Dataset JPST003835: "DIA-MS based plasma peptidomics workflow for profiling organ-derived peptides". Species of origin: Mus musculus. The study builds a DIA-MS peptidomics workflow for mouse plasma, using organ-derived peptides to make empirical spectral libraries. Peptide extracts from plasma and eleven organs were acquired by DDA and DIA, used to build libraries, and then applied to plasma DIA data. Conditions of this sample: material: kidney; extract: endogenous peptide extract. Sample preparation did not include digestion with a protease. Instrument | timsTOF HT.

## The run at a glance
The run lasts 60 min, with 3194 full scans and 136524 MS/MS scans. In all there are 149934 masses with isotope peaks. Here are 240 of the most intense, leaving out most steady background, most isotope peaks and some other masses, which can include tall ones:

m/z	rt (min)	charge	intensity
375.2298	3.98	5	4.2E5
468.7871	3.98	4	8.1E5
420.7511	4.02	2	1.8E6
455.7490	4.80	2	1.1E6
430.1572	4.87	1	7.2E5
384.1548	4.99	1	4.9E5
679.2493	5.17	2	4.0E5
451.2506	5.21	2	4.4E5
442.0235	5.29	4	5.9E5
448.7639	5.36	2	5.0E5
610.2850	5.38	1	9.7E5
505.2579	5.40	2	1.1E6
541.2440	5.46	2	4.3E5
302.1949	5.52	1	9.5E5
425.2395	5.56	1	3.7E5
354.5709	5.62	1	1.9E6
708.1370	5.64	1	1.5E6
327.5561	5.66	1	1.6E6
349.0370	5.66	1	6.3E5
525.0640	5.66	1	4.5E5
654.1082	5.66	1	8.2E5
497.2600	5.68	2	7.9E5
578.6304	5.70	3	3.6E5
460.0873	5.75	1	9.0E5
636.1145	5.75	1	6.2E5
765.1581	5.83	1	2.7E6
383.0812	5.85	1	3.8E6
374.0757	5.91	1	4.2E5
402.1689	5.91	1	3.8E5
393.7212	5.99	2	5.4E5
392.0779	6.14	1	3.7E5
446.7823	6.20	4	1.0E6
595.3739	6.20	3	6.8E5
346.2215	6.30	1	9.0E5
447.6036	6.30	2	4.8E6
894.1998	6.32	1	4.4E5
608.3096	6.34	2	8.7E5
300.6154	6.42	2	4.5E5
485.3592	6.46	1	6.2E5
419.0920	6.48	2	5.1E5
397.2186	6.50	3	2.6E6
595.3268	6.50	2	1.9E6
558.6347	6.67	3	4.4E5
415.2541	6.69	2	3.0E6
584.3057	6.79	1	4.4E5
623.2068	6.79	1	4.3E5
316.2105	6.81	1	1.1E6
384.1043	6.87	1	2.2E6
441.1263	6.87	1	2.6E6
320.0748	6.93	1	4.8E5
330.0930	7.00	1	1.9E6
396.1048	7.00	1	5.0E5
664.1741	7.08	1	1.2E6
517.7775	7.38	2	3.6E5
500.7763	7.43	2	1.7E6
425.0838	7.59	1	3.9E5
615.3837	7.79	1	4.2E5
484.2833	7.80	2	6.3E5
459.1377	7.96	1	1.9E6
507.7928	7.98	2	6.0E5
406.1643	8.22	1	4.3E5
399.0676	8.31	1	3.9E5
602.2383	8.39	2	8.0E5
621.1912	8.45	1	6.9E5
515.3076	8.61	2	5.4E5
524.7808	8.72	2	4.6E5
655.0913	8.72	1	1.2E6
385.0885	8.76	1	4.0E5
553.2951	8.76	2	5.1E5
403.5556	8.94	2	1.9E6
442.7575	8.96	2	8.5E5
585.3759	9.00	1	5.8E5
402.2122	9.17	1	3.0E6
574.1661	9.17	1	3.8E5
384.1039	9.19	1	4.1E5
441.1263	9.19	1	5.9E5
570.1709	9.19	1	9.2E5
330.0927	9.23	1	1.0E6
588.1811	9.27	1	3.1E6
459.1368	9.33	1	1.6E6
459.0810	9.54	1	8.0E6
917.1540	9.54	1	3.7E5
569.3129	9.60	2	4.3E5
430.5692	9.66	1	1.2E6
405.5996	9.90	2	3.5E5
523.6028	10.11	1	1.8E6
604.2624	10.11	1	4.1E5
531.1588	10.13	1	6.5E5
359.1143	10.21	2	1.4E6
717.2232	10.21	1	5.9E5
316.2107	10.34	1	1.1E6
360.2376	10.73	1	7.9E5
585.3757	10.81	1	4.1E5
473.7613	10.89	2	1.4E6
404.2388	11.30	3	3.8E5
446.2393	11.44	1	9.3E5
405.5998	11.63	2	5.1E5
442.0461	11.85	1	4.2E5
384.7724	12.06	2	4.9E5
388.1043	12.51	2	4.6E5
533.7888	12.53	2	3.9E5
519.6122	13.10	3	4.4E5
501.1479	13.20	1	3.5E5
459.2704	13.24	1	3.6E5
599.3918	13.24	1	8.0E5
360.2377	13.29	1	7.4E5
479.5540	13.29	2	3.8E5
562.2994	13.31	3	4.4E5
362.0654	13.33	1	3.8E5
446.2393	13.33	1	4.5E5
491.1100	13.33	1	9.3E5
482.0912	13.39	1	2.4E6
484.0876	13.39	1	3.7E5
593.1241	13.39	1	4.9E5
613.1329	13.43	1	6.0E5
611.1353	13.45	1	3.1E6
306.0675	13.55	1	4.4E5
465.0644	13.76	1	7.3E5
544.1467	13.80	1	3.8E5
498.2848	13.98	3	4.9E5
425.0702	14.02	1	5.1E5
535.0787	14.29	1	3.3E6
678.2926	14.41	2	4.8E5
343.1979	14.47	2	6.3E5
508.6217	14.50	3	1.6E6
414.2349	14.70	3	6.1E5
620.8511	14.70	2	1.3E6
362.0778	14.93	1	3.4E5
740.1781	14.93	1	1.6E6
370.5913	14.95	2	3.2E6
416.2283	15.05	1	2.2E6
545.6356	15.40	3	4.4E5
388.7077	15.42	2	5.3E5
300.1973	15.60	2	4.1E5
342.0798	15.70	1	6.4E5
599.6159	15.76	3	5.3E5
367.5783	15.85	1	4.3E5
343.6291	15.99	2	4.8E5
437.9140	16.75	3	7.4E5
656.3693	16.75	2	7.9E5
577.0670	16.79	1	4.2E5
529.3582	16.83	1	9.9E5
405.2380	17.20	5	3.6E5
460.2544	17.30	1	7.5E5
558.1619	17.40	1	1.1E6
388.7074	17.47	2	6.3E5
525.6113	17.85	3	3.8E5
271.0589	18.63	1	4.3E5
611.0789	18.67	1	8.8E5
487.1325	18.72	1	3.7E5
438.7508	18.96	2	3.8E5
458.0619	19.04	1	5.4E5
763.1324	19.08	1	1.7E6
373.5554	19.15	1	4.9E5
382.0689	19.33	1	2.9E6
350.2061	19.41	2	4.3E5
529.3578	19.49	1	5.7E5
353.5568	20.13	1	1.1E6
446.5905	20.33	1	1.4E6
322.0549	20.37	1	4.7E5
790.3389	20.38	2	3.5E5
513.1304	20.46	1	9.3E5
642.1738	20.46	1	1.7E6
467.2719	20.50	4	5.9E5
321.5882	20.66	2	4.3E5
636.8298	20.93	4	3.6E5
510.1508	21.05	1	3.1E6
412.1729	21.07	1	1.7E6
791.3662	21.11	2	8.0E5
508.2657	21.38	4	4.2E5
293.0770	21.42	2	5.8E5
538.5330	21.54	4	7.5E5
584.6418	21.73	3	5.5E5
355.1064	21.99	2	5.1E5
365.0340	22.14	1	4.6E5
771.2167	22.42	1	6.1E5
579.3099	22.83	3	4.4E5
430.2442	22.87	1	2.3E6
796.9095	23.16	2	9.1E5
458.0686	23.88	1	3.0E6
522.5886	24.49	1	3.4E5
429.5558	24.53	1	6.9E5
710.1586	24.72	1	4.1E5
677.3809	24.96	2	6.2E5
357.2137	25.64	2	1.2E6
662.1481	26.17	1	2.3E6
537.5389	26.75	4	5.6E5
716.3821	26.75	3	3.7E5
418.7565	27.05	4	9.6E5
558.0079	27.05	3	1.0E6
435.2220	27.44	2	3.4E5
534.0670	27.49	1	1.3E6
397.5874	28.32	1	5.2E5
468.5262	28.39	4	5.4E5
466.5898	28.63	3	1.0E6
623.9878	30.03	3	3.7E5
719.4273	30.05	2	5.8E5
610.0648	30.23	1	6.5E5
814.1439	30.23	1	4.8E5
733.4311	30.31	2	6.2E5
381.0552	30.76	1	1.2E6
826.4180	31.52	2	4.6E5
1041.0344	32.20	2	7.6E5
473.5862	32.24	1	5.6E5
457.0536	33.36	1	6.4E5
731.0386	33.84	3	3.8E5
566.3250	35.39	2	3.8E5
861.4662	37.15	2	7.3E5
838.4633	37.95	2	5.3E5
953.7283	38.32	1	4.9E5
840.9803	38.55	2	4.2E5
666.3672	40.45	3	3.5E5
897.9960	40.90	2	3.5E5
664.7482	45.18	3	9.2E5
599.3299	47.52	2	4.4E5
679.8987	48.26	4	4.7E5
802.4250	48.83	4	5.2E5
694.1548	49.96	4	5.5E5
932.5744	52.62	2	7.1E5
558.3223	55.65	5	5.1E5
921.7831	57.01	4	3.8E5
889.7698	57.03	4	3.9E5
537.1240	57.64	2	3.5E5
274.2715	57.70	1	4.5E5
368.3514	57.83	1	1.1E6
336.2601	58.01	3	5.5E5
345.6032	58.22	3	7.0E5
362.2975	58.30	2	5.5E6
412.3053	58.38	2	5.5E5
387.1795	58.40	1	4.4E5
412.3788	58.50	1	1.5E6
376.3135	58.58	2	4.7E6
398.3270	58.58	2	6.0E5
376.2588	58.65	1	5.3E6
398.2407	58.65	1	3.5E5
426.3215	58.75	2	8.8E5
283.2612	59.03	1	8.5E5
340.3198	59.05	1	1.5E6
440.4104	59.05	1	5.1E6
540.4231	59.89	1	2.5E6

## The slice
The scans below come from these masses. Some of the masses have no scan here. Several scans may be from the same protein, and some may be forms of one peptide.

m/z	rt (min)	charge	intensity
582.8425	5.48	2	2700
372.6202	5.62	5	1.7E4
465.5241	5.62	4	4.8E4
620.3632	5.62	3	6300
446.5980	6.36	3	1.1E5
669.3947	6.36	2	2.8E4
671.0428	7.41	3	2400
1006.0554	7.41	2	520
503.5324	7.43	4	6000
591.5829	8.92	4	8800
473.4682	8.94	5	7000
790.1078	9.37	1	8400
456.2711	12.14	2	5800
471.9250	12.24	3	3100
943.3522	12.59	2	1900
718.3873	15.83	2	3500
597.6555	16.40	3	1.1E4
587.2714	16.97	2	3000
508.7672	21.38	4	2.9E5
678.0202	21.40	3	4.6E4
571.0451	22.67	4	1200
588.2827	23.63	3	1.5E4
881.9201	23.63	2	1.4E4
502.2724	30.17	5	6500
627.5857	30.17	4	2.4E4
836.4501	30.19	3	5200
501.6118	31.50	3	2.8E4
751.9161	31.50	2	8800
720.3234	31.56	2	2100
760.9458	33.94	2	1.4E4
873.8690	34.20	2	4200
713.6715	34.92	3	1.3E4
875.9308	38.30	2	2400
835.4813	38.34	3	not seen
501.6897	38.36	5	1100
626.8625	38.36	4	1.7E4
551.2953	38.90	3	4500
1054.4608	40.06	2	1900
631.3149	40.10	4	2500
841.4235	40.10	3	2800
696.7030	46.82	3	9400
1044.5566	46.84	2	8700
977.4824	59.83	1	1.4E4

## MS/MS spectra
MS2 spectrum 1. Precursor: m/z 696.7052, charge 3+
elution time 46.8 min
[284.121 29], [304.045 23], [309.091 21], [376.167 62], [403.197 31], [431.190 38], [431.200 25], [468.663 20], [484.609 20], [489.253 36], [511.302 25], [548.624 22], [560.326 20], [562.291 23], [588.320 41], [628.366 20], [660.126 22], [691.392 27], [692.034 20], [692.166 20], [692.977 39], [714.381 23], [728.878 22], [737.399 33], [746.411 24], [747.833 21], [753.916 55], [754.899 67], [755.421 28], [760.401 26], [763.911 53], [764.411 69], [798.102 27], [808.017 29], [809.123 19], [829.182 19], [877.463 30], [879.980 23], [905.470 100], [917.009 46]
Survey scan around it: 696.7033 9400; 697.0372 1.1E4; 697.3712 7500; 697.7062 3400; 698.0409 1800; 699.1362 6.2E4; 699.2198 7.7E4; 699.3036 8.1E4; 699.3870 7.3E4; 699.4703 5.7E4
Fragment annotation: 376.167 is b3, 431.190 is PEGF internal, 489.253 is b4, 511.302 is PRASV internal, 560.326 is a5, 562.291 is y5, 588.320 is b5, 714.381 is b13^2, 754.899 is b14-H2O^2, 763.911 is b14^2, 764.411 is b14^2 M+1, 905.470 is b17^2
Top hit: PMFIVNTNVPRASVPEGFL (confidence 90%)
Source protein: Macrophage migration inhibitory factor (Mif, P34884)

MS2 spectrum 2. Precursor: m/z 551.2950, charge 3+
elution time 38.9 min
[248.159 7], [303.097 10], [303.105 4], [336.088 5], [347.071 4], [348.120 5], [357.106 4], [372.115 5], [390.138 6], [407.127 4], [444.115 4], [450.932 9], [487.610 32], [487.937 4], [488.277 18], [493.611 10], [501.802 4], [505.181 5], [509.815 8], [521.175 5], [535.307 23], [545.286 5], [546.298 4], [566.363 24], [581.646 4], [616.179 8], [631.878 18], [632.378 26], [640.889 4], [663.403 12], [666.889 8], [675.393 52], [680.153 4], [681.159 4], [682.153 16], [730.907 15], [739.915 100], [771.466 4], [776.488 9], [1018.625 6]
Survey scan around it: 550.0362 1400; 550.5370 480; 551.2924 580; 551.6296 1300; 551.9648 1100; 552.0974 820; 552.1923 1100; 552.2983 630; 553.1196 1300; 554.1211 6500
Fragment annotation: 248.159 is y2, 303.105 is b2, 348.120 is ESM internal, 390.138 is b3, 493.611 is y13^3, 509.815 is y9^2, 521.175 is b4, 535.307 is y5, 545.286 is precursor-H2O^3, 566.363 is y10^2, 631.878 is y11^2, 632.378 is y11^2 M+1, 663.403 is y6, 666.889 is y12-NH3^2, 675.393 is y12^2, 730.907 is y13-H2O^2, 739.915 is y13^2, 776.488 is y7, 1018.625 is y9
Top hit: [Acetyl]-MESMLNKLKSTVTK (confidence 99%)
Source protein: SCY1-like protein 2 (Scyl2, Q8CFE4)

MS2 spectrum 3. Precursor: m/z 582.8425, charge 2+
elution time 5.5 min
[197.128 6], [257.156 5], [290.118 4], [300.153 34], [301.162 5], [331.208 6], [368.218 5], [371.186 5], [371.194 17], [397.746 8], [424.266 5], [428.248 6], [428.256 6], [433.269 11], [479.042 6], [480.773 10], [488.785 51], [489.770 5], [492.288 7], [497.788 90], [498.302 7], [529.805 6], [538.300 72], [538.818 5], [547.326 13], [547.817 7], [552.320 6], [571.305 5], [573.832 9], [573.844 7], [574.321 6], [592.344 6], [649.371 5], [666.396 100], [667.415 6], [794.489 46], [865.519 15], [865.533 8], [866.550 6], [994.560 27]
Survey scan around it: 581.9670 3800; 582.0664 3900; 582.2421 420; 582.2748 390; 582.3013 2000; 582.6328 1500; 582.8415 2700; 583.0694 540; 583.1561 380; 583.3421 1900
Fragment annotation: 257.156 is y2-NH3, 300.153 is b3, 371.194 is b4, 397.746 is y6^2, 424.266 is y7-H2O^2, 428.248 is VEAK internal, 433.269 is y7^2, 488.785 is y8-H2O^2, 497.788 is y8^2, 538.300 is y4, 538.818 is y9-NH3^2, 547.326 is y9^2, 573.832 is precursor-H2O^2, 574.321 is precursor-NH3^2, 649.371 is y5-NH3, 666.396 is y5, 794.489 is y6, 865.519 is y7, 994.560 is y8
Top hit: AVEAKKTYVR (confidence 99%)
Source protein: Elongation factor Tu, mitochondrial (Tufm, Q8BFR5)

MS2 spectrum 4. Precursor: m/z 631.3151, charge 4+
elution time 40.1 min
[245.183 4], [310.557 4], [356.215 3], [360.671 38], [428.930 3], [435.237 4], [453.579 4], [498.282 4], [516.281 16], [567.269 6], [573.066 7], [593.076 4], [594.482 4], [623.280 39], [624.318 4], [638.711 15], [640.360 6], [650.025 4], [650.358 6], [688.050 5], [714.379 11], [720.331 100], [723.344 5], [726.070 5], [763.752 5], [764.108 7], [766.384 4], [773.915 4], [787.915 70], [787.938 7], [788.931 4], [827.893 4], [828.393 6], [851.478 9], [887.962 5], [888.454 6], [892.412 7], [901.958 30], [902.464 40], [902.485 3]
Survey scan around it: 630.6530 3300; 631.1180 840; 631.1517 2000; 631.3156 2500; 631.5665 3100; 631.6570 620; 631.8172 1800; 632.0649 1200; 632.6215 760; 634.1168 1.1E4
Fragment annotation: 360.671 is y6^2, 623.280 is y5, 640.360 is b5, 714.379 is b12^2, 720.331 is y6, 787.915 is b13^2, 827.893 is y14^2, 828.393 is y14^2 M+1, 892.412 is y15^2, 901.958 is b15^2, 902.464 is b15^2 M+1
Top hit: NLRQQVEQFARGFPMPGFDER (confidence 90%)
Source protein: Serine hydroxymethyltransferase, mitochondrial (Shmt2, Q9CZN7)

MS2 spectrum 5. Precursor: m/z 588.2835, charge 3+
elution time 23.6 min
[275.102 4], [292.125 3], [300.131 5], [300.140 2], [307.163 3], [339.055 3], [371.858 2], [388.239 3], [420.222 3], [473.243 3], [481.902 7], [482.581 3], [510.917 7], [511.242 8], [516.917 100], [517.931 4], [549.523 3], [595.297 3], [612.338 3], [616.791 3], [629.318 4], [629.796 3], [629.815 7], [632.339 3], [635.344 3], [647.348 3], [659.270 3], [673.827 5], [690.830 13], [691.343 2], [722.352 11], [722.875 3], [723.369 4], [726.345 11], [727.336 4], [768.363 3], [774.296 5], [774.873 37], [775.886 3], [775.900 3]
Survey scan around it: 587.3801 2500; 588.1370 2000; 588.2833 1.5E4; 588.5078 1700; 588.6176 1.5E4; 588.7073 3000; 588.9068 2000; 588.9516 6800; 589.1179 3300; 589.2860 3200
Fragment annotation: 292.125 is y2, 420.222 is y3, 516.917 is y13^3, 616.791 is y10-NH3^2, 647.348 is y5, 659.270 is PAMTEE internal, 690.830 is y11^2, 726.345 is y12^2, 774.873 is y13^2
Top hit: DVPAMTEEDKNIKWS (confidence 90%)
Source protein: Elongation factor Tu, mitochondrial (Tufm, Q8BFR5)

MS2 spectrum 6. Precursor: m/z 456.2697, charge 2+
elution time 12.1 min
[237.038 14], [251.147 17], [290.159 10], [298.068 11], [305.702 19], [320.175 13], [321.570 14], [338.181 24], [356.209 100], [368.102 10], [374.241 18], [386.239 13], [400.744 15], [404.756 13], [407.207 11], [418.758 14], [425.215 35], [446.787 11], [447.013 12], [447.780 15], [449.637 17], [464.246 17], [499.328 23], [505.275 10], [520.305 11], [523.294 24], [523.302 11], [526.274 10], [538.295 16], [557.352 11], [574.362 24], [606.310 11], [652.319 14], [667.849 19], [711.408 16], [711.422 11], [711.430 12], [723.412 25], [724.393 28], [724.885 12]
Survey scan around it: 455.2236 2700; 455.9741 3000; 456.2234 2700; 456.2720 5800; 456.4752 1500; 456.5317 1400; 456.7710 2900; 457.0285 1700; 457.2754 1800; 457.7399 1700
Fragment annotation: 251.147 is LH internal, 320.175 is b3-H2O, 338.181 is b3, 356.209 is y7^2, 374.241 is y4, 386.239 is SIGK internal, 407.207 is b4-H2O, 418.758 is b8^2, 425.215 is b4, 538.295 is b5, 574.362 is y6, 711.408 is y7, 723.412 is b7
Top hit: SLHSIGKIG (confidence 99%)
Source protein: Macrophage migration inhibitory factor (Mif, P34884)

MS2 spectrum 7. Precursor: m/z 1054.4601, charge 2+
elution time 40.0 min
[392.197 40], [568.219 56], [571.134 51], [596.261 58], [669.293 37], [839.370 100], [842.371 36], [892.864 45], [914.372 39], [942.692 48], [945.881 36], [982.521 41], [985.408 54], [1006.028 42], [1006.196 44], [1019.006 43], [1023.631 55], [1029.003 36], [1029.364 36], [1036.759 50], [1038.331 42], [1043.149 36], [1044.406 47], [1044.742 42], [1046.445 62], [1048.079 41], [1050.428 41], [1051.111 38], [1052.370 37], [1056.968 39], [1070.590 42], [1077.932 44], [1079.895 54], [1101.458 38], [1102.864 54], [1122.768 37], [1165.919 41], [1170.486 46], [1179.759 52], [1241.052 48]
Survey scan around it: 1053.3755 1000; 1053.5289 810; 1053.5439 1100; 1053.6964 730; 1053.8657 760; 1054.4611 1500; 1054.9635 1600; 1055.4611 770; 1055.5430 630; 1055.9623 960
Fragment annotation: 596.261 is y6, 669.293 is b5, 839.370 is y8, 914.372 is b7, 985.408 is b8, 1170.486 is b10
Top hit: INYYDMNAANVGWNGSTFA (confidence 90%)
Source protein: Macrophage migration inhibitory factor (Mif, P34884)

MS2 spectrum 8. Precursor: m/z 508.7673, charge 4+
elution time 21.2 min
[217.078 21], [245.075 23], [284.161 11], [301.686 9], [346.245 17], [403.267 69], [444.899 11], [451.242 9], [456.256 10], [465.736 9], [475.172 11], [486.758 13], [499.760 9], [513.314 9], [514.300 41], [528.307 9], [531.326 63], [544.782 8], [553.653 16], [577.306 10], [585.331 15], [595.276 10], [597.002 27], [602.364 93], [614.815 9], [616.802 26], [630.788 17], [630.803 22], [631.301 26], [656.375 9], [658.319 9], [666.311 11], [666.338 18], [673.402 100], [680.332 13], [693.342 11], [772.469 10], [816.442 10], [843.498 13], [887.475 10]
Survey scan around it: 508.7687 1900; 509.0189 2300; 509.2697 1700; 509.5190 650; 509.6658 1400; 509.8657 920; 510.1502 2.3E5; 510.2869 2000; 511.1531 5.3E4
Fragment annotation: 217.078 is a2, 245.075 is b2, 301.686 is y6^2, 346.245 is y3, 403.267 is y4, 475.172 is b4, 514.300 is y5-NH3, 531.326 is y5, 553.653 is y16^3, 585.331 is y6-NH3, 595.276 is b10^2, 602.364 is y6, 630.803 is b11^2, 631.301 is b11^2 M+1, 656.375 is y7-NH3, 673.402 is y7, 680.332 is b12^2, 772.469 is y8, 843.498 is y9
Top hit: DEETVRKAMEAVAAQGKAK (confidence 99%)
Source protein: Phosphoglycerate mutase 2 (Pgam2, O70250)

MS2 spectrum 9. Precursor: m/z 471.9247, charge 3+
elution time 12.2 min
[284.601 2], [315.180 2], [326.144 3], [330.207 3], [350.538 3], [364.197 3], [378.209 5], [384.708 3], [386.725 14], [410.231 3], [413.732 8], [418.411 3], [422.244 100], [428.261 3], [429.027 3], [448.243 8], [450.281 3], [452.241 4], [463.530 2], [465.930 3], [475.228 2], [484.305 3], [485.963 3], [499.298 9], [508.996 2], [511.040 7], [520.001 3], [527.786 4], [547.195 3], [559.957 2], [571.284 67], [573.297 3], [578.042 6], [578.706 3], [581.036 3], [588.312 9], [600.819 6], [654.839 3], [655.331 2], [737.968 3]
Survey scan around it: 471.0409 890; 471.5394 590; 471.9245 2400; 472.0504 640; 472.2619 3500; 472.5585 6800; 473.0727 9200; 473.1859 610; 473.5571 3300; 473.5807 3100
Fragment annotation: 315.180 is a3, 326.144 is b3-NH3, 364.197 is y6-NH3^2, 413.732 is b7^2, 422.244 is y7^2, 475.228 is y4, 527.786 is b9^2, 571.284 is b5, 588.312 is y5, 600.819 is y10^2
Top hit: GREIDVRIDRNA (confidence 45%) / GREIDVRLDRNA (confidence 45%)
Source protein: Heterogeneous nuclear ribonucleoprotein M (Hnrnpm, Q9D0E1) (or a close relative)

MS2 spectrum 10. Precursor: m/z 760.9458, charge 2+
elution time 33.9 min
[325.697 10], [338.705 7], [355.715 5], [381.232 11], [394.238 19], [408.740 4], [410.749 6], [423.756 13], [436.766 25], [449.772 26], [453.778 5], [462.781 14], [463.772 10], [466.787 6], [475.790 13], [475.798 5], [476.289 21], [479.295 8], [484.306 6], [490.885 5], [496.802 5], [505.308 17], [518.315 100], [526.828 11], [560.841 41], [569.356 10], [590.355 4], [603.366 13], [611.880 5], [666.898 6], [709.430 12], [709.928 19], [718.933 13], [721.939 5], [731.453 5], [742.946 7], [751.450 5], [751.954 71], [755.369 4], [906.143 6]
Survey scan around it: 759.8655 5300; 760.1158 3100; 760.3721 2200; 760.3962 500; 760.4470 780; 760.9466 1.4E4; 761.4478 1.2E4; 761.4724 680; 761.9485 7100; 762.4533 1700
Fragment annotation: nothing assigned
Top hit: no confident match

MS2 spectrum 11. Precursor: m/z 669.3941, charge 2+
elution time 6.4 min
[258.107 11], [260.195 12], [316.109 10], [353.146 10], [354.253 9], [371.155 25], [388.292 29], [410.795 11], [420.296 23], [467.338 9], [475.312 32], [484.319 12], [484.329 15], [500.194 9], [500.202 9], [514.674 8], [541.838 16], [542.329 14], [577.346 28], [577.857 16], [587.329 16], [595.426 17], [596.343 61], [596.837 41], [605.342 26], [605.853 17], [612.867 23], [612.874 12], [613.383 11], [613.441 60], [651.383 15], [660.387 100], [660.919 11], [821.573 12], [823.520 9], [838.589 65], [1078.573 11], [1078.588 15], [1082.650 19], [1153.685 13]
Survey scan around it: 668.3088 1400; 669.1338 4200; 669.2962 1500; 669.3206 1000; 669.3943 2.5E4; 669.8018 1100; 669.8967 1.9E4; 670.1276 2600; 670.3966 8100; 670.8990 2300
Fragment annotation: 258.107 is AAD internal, 260.195 is y2, 353.146 is b4-H2O, 371.155 is b4, 388.292 is y3, 467.338 is PKKL internal, 475.312 is y8-H2O^2, 484.319 is y8^2, 500.202 is b5, 541.838 is y9^2, 577.346 is y10^2, 587.329 is b11-H2O^2, 596.343 is b11^2, 612.867 is y11^2, 613.441 is y5, 660.387 is precursor-H2O^2, 821.573 is y7-NH3, 838.589 is y7, 1078.588 is b10, 1082.650 is y9, 1153.685 is y10
Top hit: [Acetyl]-AAADEPKPKKLK (confidence 99%)
Source protein: Adenosine kinase (Adk, P55264)

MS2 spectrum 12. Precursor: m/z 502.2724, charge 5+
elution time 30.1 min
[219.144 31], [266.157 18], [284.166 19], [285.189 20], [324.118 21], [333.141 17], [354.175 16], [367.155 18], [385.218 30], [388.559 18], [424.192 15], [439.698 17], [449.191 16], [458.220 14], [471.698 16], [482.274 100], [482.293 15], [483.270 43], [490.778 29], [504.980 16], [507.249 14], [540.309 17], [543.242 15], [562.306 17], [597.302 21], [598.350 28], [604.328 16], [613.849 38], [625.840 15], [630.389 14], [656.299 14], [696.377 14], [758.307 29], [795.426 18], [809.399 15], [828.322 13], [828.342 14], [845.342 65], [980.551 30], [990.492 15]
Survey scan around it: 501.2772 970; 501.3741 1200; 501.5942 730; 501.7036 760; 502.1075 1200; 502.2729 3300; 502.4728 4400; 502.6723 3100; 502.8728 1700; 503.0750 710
Fragment annotation: 284.166 is y2, 285.189 is VGK internal, 385.218 is y3, 482.274 is y4, 490.778 is y9^2, 540.309 is y10^2, 597.302 is y5, 613.849 is y11^2, 696.377 is y6, 795.426 is y7, 980.551 is y9
Top hit: IIFEEHSQSPLFVGKVVDPTHK (confidence 90%)
Source protein: Alpha-1-antitrypsin 1-5 (Serpina1e, Q00898)

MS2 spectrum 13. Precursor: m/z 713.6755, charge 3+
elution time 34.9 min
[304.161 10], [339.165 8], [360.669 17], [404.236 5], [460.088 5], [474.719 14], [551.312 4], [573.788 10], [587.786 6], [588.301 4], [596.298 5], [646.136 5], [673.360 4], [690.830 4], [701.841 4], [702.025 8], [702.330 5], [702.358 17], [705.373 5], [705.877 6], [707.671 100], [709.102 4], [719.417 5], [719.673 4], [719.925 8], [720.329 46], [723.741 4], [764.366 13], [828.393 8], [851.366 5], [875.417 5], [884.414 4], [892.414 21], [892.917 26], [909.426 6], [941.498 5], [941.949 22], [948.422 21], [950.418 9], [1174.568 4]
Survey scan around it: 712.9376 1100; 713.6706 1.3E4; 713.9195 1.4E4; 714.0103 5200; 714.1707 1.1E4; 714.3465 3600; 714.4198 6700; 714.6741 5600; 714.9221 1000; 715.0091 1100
Relative to scan 4, this peptide measures about 383.23 Da lighter. Shared peaks include scan 4's y6, y6^2 and y15^2. Shifted by that mass, divided by the ion's charge: that scan's b13^2 to 596.298 (b10^2 here).
Fragment annotation: 304.161 is y2, 339.165 is b3-NH3, 360.669 is y6^2, 474.719 is y8^2, 587.786 is b10-NH3^2, 596.298 is b10^2, 707.671 is precursor-H2O^3, 720.329 is y6, 851.366 is y7, 892.414 is y15^2, 892.917 is y15^2 M+1, 909.426 is b16-H2O^2, 941.949 is y16^2, 948.422 is y8, 1174.568 is b10-NH3
Top hit: QQVEQFARGFPMPGFDER (confidence 90%)
Source protein: Serine hydroxymethyltransferase, mitochondrial (Shmt2, Q9CZN7)

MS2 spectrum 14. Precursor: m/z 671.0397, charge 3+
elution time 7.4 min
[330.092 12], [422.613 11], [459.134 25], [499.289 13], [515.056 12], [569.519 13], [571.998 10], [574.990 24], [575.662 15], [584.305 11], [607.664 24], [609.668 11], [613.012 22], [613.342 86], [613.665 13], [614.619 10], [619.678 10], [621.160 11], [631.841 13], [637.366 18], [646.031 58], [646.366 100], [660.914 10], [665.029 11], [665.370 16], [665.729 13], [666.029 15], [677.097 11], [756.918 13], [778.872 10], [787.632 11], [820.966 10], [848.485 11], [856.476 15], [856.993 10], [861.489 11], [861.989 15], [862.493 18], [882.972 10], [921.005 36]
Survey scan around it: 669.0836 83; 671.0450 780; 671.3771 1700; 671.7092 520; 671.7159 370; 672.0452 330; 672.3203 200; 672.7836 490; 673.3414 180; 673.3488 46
Against scan 3, the neutral mass is about 846.43 Da heavier. Shifted by that mass, divided by the ion's charge: scan 3's y6^2 to 820.966 (y14^2 here), y7^2 to 856.476 (y15^2 here), y8^2 to 921.005 (y16^2 here).
Fragment annotation: 499.289 is b5, 665.029 is precursor-H2O^3, 665.370 is precursor-NH3^3, 756.918 is y13^2, 820.966 is y14^2, 856.476 is y15^2, 861.989 is b15^2, 862.493 is b15^2 M+1, 921.005 is y16^2
Top hit: AVEAKKTYVRDKPHVNVG (confidence 90%)
Source protein: Elongation factor Tu, mitochondrial (Tufm, Q8BFR5)

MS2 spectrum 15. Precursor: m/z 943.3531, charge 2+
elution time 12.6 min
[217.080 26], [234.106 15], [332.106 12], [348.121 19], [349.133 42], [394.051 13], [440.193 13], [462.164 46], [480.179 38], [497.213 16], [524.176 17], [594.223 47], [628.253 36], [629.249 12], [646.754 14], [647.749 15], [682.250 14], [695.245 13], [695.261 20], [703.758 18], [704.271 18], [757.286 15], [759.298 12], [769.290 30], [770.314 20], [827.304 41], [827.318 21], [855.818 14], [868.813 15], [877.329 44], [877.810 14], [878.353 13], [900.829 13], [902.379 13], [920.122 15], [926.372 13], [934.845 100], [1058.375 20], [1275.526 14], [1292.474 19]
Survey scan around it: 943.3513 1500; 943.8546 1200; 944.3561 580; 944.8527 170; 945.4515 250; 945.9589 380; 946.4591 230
Fragment annotation: 217.080 is y2-NH3, 234.106 is y2, 332.106 is y3-NH3, 349.133 is y3, 440.193 is b4, 462.164 is y4-H2O, 480.179 is y4, 497.213 is b5, 594.223 is y5, 628.253 is b6, 646.754 is b12^2, 695.261 is b13-NH3^2, 703.758 is b13^2, 757.286 is y6, 769.290 is b14^2, 868.813 is b16-NH3^2, 877.329 is b16^2, 934.845 is precursor-NH3^2, 1058.375 is b10, 1292.474 is b12
Top hit: SSHQGMGDEEAYNMDTN (confidence 99%)
Source protein: Ubiquitin carboxyl-terminal hydrolase 4 (Usp4, P35123)

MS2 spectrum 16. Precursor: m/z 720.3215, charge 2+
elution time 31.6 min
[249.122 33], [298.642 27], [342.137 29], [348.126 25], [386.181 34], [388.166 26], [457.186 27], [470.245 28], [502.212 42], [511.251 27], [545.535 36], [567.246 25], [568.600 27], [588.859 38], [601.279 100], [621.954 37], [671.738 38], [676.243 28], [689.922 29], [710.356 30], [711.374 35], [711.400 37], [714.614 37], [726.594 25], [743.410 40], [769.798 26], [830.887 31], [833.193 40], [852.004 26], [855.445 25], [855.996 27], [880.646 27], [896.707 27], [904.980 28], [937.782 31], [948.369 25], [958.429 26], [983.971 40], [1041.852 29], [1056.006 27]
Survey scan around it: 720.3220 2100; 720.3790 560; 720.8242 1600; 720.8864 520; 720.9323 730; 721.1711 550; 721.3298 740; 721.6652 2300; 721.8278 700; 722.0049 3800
Fragment annotation: 388.166 is b4, 502.212 is b5, 601.279 is b6, 958.429 is b9
Top hit: MNAANVGWNGSTFA (confidence 90%)
Source protein: Macrophage migration inhibitory factor (Mif, P34884)

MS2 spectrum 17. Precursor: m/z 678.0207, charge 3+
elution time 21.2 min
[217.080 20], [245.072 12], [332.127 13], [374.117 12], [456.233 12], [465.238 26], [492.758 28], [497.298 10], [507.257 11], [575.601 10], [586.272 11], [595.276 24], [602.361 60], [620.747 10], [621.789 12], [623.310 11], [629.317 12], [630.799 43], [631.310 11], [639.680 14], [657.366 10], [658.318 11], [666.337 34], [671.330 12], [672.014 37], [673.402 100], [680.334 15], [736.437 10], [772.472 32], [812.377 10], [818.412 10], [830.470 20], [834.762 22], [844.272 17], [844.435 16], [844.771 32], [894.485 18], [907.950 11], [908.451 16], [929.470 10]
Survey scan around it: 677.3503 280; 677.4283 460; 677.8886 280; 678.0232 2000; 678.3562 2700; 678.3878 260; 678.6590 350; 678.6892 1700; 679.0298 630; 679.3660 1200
The same neutral mass as scan 8, at another charge and at about the same time. Shared peaks include that scan's b2, b10^2, b11^2, b12^2, y6, y7 and y8.
Fragment annotation: 217.080 is a2, 245.072 is b2, 332.127 is AME internal, 374.117 is b3, 456.233 is b8-H2O^2, 465.238 is b8^2, 586.272 is b10-H2O^2, 595.276 is b10^2, 602.361 is y6, 621.789 is b11-H2O^2, 630.799 is b11^2, 639.680 is y18^3, 671.330 is b12-H2O^2, 672.014 is precursor-H2O^3, 673.402 is y7, 680.334 is b12^2, 772.472 is y8, 894.485 is y17^2, 907.950 is b17^2, 908.451 is b17^2 M+1, 929.470 is b8
Top hit: DEETVRKAMEAVAAQGKAK (confidence 90%)
Source protein: Phosphoglycerate mutase 2 (Pgam2, O70250)

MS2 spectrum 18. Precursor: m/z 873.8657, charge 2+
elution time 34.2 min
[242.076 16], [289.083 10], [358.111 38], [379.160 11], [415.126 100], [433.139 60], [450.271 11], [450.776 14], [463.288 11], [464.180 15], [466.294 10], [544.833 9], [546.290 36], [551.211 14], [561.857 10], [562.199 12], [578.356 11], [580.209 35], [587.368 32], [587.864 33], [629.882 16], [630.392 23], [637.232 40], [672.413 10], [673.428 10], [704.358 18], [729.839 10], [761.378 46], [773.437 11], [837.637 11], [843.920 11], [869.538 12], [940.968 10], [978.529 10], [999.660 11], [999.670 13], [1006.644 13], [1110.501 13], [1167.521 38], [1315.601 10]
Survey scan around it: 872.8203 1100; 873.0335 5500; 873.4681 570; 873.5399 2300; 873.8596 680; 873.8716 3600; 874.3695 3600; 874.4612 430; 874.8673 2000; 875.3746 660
Fragment annotation: 289.083 is b2, 358.111 is b3-H2O, 415.126 is b4-H2O, 433.139 is b4, 546.290 is y6, 562.199 is b5-H2O, 580.209 is b5, 637.232 is b6, 704.358 is y8, 729.839 is y16^2, 761.378 is y9, 1110.501 is y12, 1167.521 is y13
Top hit: [Acetyl]-MDSGFGSDFGGTGGGKLD (confidence 90%)
Source protein: Mitochondrial import inner membrane translocase subunit Tim13 (Timm13, P62075)

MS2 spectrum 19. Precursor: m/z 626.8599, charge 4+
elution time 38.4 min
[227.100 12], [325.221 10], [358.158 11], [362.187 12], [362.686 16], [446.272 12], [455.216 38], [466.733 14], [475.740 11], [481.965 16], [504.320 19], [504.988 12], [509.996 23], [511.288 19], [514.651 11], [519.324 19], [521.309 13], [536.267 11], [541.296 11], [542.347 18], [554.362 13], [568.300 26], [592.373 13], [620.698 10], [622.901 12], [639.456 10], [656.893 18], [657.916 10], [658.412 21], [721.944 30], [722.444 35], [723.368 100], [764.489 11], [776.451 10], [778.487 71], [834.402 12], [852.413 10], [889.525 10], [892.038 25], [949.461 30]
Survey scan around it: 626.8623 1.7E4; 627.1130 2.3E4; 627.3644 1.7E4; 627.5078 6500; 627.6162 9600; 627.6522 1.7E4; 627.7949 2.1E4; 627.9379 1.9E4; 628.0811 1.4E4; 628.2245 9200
Fragment annotation: 358.158 is DLE internal, 362.187 is y6^2, 455.216 is EPDL internal, 511.288 is y4, 519.324 is b13^3, 568.300 is PDLEI internal, 592.373 is b10-H2O^2, 657.916 is b11^2, 721.944 is b12^2, 722.444 is b12^2 M+1, 723.368 is y6, 778.487 is b13^2, 834.402 is y7-H2O, 852.413 is y7, 889.525 is b7, 949.461 is y8
Top hit: SRQYKLLIKALQLPEPDLEIH (confidence 90%)
Source protein: Transmembrane protein 126A (Tmem126a, Q9D8Y1)

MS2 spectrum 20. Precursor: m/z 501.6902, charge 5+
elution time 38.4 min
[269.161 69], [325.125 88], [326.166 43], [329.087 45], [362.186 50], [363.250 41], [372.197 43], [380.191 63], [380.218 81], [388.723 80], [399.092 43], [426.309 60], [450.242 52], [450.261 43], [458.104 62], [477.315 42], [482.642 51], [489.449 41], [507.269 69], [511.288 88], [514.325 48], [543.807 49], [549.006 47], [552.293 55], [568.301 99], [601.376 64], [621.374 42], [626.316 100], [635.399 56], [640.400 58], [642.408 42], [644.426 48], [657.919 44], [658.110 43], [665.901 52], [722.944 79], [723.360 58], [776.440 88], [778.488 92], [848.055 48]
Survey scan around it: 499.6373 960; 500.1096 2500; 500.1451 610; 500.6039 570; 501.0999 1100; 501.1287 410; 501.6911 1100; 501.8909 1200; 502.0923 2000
The same neutral mass as scan 19, at another charge and at about the same time. Shared peaks include that scan's b11^2, b13^2, y4, y6 and y6^2.
Fragment annotation: 269.161 is y2, 362.186 is y6^2, 372.197 is b3, 380.191 is y3-H2O, 380.218 is b6-NH3^2, 388.723 is b6^2, 426.309 is LIKA internal, 511.288 is y4, 568.301 is PDLEI internal, 601.376 is b10^2, 626.316 is y5, 657.919 is b11^2, 723.360 is y6, 776.440 is b6, 778.488 is b13^2
Top hit: SRQYKLLIKALQLPEPDLEIH (confidence 90%)
Source protein: Transmembrane protein 126A (Tmem126a, Q9D8Y1)

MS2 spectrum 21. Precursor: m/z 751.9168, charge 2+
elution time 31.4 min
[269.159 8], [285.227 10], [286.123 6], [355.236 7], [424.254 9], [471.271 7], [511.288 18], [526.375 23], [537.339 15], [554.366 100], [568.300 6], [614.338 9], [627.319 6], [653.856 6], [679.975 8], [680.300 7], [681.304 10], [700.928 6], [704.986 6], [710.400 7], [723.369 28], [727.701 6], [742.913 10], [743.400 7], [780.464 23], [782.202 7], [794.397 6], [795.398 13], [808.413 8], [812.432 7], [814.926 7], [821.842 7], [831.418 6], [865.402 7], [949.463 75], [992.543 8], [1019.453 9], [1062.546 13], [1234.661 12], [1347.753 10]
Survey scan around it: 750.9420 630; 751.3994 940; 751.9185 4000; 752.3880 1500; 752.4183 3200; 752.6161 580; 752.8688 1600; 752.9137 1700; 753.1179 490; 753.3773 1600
Against scan 19, this peptide measures about 1001.59 Da lighter. Recurring here: that scan's y4, y6 and y8.
Fragment annotation: 269.159 is y2, 285.227 is a3, 355.236 is LQL internal, 424.254 is b4-NH3, 511.288 is y4, 526.375 is a5, 537.339 is b5-NH3, 554.366 is b5, 568.300 is PDLEI internal, 723.369 is y6, 742.913 is precursor-H2O^2, 743.400 is precursor-NH3^2, 780.464 is b7, 949.463 is y8, 992.543 is b9, 1062.546 is y9, 1234.661 is b11, 1347.753 is b12
Top hit: KALQLPEPDLEIH (confidence 99%)
Source protein: Transmembrane protein 126A (Tmem126a, Q9D8Y1)

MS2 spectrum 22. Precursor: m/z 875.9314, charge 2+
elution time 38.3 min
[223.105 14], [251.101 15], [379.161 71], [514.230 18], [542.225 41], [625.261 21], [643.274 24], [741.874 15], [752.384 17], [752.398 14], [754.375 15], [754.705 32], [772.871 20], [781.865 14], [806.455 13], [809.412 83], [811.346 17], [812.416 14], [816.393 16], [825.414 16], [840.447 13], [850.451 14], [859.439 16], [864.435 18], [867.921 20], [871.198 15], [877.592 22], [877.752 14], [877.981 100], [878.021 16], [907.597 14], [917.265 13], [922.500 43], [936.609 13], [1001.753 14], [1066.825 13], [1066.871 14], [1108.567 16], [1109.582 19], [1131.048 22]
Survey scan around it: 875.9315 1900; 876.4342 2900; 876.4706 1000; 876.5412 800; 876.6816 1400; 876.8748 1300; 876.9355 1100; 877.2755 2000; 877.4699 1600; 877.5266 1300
Fragment annotation: 223.105 is a2, 251.101 is b2, 379.161 is b3, 514.230 is a4, 542.225 is b4, 625.261 is b5-H2O, 643.274 is b5, 741.874 is y13-H2O^2, 752.398 is y7, 772.871 is b13-H2O^2, 781.865 is b13^2, 809.412 is y8, 811.346 is b6-H2O, 922.500 is y9, 1108.567 is y10
Top hit: SYQYTWIGLHDPTLG (confidence 99%)
Source protein: Regenerating islet-derived protein 3-beta (Reg3b, P35230)

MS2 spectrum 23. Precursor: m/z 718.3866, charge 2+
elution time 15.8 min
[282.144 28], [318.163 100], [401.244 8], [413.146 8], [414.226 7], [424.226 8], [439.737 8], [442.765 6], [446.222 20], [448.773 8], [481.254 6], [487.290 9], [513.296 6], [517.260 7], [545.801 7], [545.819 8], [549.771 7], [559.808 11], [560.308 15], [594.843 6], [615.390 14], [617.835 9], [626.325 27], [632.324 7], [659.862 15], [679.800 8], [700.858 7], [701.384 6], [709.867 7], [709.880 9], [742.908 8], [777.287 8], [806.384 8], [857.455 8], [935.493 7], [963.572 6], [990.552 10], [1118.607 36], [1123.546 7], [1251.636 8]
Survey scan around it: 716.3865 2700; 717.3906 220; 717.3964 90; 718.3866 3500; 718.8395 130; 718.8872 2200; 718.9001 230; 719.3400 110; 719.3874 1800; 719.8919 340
Fragment annotation: 318.163 is y3, 446.222 is y4, 487.290 is b5, 559.808 is b10^2, 560.308 is b10^2 M+1, 615.390 is b6, 626.325 is y11^2, 709.867 is precursor-NH3^2, 990.552 is b9, 1118.607 is b10, 1123.546 is y10, 1251.636 is y11
Top hit: AIKSSKMMLQPTT (confidence 99%)
Source protein: Angiopoietin-related protein 3 (Angptl3, Q9R182)

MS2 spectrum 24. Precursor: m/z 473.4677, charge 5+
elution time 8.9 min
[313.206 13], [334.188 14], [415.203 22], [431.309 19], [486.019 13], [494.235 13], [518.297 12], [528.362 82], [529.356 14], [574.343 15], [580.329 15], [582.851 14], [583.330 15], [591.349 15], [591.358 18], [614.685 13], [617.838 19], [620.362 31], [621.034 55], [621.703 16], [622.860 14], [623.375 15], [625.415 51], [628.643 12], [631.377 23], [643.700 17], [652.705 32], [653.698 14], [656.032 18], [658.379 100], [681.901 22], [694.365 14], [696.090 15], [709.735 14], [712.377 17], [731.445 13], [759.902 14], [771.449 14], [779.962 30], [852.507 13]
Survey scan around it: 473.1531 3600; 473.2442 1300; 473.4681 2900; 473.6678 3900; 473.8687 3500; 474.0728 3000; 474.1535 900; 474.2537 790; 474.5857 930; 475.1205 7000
Fragment annotation: 415.203 is NSGR internal, 431.309 is y3, 528.362 is y4, 574.343 is y10-NH3^2, 582.851 is y10^2, 591.349 is y16^3, 620.362 is y17^3, 622.860 is y11-NH3^2, 625.415 is y5, 631.377 is y11^2, 658.379 is y18^3, 681.901 is y12^2, 771.449 is y14-NH3^2, 779.962 is y14^2
Top hit: YGGLNSGRPVTPPRTANPPKKR (confidence 99%)
Source protein: Serine/threonine-protein phosphatase PP1-beta catalytic subunit (Ppp1cb, P62141)

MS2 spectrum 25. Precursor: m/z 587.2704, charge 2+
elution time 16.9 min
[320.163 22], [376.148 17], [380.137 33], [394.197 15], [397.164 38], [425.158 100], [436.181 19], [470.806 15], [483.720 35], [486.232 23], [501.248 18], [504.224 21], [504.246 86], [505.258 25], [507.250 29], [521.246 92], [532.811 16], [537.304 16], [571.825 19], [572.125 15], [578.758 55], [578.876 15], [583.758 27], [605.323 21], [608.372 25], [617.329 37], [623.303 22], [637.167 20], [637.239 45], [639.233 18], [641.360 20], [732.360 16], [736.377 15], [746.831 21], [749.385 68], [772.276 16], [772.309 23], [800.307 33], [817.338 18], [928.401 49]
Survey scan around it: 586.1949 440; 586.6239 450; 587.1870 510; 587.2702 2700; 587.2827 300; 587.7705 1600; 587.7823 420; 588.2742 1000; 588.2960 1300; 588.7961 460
Fragment annotation: 376.148 is PDY internal, 397.164 is a3, 425.158 is b3, 504.246 is PDYK internal, 521.246 is b8^2, 537.304 is y4, 578.758 is precursor-NH3^2, 617.329 is PDYKL internal, 637.239 is b5, 732.360 is y6-NH3, 749.385 is y6, 772.309 is a6, 800.307 is b6, 928.401 is b7
Top hit: [Acetyl]-MNHPDYKLN (confidence 85%)
Source protein: DIS3-like exonuclease 2 (Dis3l2, Q8CI75)

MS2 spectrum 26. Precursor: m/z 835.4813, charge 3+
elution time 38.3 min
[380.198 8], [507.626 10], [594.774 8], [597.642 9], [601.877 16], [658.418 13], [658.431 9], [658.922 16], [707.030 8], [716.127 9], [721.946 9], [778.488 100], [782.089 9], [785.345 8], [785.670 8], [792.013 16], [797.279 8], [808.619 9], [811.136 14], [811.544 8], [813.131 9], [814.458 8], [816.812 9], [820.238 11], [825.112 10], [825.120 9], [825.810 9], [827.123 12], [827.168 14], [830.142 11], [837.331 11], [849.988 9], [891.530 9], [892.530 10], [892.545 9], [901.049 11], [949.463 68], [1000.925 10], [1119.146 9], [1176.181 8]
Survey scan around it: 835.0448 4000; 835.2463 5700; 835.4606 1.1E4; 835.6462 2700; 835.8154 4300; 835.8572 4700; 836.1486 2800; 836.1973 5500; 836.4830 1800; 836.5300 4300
The same neutral mass as scan 19, at another charge and at about the same time. Shared peaks include that scan's b12^2, b13^2 and y8.
Fragment annotation: 380.198 is y3-H2O, 721.946 is b12^2, 778.488 is b13^2, 891.530 is b15^2, 949.463 is y8
Top hit: SRQYKLLIKALQLPEPDLEIH (confidence 60%)
Source protein: Transmembrane protein 126A (Tmem126a, Q9D8Y1), if the peptide is right

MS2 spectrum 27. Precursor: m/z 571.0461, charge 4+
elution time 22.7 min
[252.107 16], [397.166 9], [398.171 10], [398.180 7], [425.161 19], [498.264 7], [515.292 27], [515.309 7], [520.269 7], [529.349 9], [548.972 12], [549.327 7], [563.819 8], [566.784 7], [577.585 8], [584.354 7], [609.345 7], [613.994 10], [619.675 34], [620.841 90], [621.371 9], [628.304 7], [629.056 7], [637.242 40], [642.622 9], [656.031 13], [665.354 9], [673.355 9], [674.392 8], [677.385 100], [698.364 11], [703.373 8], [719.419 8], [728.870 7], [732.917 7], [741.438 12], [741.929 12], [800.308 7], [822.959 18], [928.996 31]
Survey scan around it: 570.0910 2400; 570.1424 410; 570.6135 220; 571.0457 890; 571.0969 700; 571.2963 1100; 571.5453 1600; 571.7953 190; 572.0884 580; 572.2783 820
Compared with scan 25, the neutral mass is about 1107.63 Da heavier. Shared peaks include that scan's b3, b5 and b6.
Fragment annotation: 252.107 is NH internal, 397.166 is a3, 425.161 is b3, 498.264 is y5-NH3, 515.292 is y5, 548.972 is y15^3, 563.819 is y11^2, 566.784 is precursor-NH3^4, 619.675 is y17^3, 620.841 is y12^2, 637.242 is b5, 665.354 is y18^3, 673.355 is y7, 677.385 is y13^2, 703.373 is y19^3, 732.917 is y14-NH3^2, 741.438 is y14^2, 800.308 is b6, 822.959 is y15^2, 928.996 is y17^2
Top hit: [Acetyl]-MNHPDYKLNLRSPGTPRGVS (confidence 99%)
Source protein: DIS3-like exonuclease 2 (Dis3l2, Q8CI75)

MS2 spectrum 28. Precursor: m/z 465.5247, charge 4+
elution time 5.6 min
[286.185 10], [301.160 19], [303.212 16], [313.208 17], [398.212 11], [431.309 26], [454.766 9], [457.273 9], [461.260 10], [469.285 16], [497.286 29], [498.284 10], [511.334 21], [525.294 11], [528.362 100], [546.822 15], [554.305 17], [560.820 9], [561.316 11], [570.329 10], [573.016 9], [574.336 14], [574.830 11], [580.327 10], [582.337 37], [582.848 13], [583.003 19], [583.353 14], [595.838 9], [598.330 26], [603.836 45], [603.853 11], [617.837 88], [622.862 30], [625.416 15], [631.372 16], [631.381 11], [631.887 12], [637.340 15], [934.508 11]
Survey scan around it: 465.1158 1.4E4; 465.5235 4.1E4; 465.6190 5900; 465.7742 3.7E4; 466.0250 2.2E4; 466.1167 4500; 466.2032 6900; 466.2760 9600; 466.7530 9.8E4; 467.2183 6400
Relative to scan 24, the neutral mass is about 504.23 Da lighter. Recurring here: that scan's y3, y4, y5, y10^2 and y11^2.
Fragment annotation: 286.185 is y2-NH3, 301.160 is b3, 303.212 is y2, 313.208 is y5^2, 398.212 is b4, 431.309 is y3, 461.260 is precursor-NH3^4, 469.285 is a5, 497.286 is b5, 511.334 is y4-NH3, 525.294 is b10^2, 528.362 is y4, 560.820 is b11^2, 574.336 is y10-NH3^2, 580.327 is b6-H2O, 582.848 is y10^2, 583.353 is y10^2 M+1, 598.330 is b6, 617.837 is b12^2, 622.862 is y11-NH3^2, 625.416 is y5, 631.381 is y11^2, 631.887 is y11^2 M+1, 637.340 is PPRTAN internal
Top hit: SGRPVTPPRTANPPKKR (confidence 99%)
Source protein: Serine/threonine-protein phosphatase PP1-beta catalytic subunit (Ppp1cb, P62141)

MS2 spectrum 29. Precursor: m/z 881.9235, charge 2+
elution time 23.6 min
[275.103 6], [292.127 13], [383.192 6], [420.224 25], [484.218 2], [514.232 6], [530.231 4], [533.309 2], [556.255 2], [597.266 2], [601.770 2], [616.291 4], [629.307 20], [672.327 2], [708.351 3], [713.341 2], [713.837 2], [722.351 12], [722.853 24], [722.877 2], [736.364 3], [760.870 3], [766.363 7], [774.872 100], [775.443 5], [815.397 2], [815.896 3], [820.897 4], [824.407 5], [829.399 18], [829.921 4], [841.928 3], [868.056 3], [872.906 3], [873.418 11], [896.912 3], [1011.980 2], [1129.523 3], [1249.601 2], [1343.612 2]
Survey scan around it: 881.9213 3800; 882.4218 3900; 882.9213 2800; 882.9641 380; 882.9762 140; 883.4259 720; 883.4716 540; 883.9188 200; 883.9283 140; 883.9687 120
The same neutral mass as scan 5, in a different charge state and at about the same time. The peaks in common include that scan's y2, y3 and y13^2.
Fragment annotation: 292.127 is y2, 383.192 is b4, 420.224 is y3, 514.232 is b5, 530.231 is PAMTE internal, 533.309 is y4, 597.266 is b6-H2O, 616.291 is y10-H2O^2, 736.364 is b13^2, 766.363 is y13-NH3^2, 774.872 is y13^2, 775.443 is y6, 815.397 is y14-H2O^2, 815.896 is y14-NH3^2, 820.897 is b14-NH3^2, 824.407 is y14^2, 829.399 is b14^2, 872.906 is precursor-H2O^2, 873.418 is precursor-NH3^2, 1249.601 is y10, 1343.612 is b12
Top hit: DVPAMTEEDKNIKWS (confidence 99%)
Source protein: Elongation factor Tu, mitochondrial (Tufm, Q8BFR5)

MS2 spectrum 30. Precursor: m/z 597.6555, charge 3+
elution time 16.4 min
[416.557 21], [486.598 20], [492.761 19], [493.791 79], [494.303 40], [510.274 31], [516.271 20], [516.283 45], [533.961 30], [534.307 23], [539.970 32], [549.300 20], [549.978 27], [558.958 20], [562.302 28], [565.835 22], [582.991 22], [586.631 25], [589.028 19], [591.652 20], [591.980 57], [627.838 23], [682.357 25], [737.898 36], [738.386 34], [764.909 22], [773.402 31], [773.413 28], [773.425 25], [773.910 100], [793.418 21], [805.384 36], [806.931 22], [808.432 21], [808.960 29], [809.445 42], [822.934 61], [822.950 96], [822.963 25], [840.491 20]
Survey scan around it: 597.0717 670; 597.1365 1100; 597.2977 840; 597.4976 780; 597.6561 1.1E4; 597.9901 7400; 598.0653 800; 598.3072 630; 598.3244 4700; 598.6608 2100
Fragment annotation: 493.791 is y9^2, 534.307 is a4, 562.302 is b4, 591.652 is precursor-H2O^3, 591.980 is precursor-NH3^3, 737.898 is b12^2, 764.909 is b13-NH3^2, 773.413 is b13^2, 805.384 is b6, 822.950 is b14^2
Top hit: [Acetyl]-SRIYQDSALRNKAVQ (confidence 90%)
Source protein: Arpin (Arpin, Q9D0A3)

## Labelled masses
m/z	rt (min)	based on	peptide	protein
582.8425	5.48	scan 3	AVEAKKTYVR	Tufm
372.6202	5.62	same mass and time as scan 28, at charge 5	SGRPVTPPRTANPPKKR	Ppp1cb
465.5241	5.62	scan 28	SGRPVTPPRTANPPKKR	Ppp1cb
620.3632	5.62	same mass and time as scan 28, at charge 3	SGRPVTPPRTANPPKKR	Ppp1cb
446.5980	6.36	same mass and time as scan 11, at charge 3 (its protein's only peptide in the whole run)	[Acetyl]-AAADEPKPKKLK	Adk (rests on one peptide)
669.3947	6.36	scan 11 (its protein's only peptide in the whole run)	[Acetyl]-AAADEPKPKKLK	Adk (rests on one peptide)
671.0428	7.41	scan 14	AVEAKKTYVRDKPHVNVG	Tufm
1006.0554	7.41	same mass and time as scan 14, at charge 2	AVEAKKTYVRDKPHVNVG	Tufm
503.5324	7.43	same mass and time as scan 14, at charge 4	AVEAKKTYVRDKPHVNVG	Tufm
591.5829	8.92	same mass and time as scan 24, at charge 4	YGGLNSGRPVTPPRTANPPKKR	Ppp1cb
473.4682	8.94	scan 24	YGGLNSGRPVTPPRTANPPKKR	Ppp1cb
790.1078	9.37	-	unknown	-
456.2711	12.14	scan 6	SLHSIGKIG	Mif
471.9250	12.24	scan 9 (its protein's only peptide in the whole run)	GREIDVRIDRNA (I or L uncertain)	Hnrnpm (or a close relative) (rests on one peptide)
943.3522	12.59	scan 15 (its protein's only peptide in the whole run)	SSHQGMGDEEAYNMDTN	Usp4 (rests on one peptide)
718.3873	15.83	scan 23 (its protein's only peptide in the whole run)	AIKSSKMMLQPTT	Angptl3 (rests on one peptide)
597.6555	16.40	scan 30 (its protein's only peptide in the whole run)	[Acetyl]-SRIYQDSALRNKAVQ	Arpin (rests on one peptide)
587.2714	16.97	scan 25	[Acetyl]-MNHPDYKLN	Dis3l2
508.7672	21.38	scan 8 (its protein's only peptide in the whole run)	DEETVRKAMEAVAAQGKAK	Pgam2 (rests on one peptide)
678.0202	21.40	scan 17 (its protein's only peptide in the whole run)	DEETVRKAMEAVAAQGKAK	Pgam2 (rests on one peptide)
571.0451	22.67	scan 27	[Acetyl]-MNHPDYKLNLRSPGTPRGVS	Dis3l2
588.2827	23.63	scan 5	DVPAMTEEDKNIKWS	Tufm
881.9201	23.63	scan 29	DVPAMTEEDKNIKWS	Tufm
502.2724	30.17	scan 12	IIFEEHSQSPLFVGKVVDPTHK	Serpina1e
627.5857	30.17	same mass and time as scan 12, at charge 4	IIFEEHSQSPLFVGKVVDPTHK	Serpina1e
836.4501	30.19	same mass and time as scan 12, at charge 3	IIFEEHSQSPLFVGKVVDPTHK	Serpina1e
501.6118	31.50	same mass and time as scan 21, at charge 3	KALQLPEPDLEIH	Tmem126a
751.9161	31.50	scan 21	KALQLPEPDLEIH	Tmem126a
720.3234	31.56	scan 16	MNAANVGWNGSTFA	Mif
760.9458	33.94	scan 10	unknown	-
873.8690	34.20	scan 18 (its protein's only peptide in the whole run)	[Acetyl]-MDSGFGSDFGGTGGGKLD	Timm13 (rests on one peptide)
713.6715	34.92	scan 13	QQVEQFARGFPMPGFDER	Shmt2
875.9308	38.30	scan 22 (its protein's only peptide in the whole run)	SYQYTWIGLHDPTLG	Reg3b (rests on one peptide)
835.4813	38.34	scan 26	SRQYKLLIKALQLPEPDLEIH (uncertain)	Tmem126a, if the peptide is right
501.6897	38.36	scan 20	SRQYKLLIKALQLPEPDLEIH	Tmem126a
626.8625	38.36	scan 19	SRQYKLLIKALQLPEPDLEIH	Tmem126a
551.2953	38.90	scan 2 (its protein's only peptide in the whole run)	[Acetyl]-MESMLNKLKSTVTK	Scyl2 (rests on one peptide)
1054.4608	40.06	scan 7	INYYDMNAANVGWNGSTFA	Mif
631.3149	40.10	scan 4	NLRQQVEQFARGFPMPGFDER	Shmt2
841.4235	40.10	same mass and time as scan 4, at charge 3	NLRQQVEQFARGFPMPGFDER	Shmt2
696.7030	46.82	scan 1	PMFIVNTNVPRASVPEGFL	Mif
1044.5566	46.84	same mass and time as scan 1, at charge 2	PMFIVNTNVPRASVPEGFL	Mif
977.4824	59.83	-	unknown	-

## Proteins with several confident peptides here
- Scans 1, 6, 7 and 16: 4 peptides of Macrophage migration inhibitory factor (Mif, P34884). These scans cover residues 2-20, 61-69 and 97-115 of its 115 residues.
- Scans 3, 5, 14 and 29: 3 peptides of Elongation factor Tu, mitochondrial (Tufm, Q8BFR5). These scans cover residues 44-61 and 438-452 of its 452 residues.
- Scans 4 and 13: 2 peptides of Serine hydroxymethyltransferase, mitochondrial (Shmt2, Q9CZN7). These scans cover residues 484-504 of its 504 residues.
- Scans 19, 20 and 21: 2 peptides of Transmembrane protein 126A (Tmem126a, Q9D8Y1). These scans cover residues 176-196 of its 196 residues. Scan 26 may belong here too.
- Scans 24 and 28: 2 peptides of Serine/threonine-protein phosphatase PP1-beta catalytic subunit (Ppp1cb, P62141). These scans cover residues 306-327 of its 327 residues.
- Scans 25 and 27: 2 peptides of DIS3-like exonuclease 2 (Dis3l2, Q8CI75). These scans cover residues 1-20 of its 870 residues.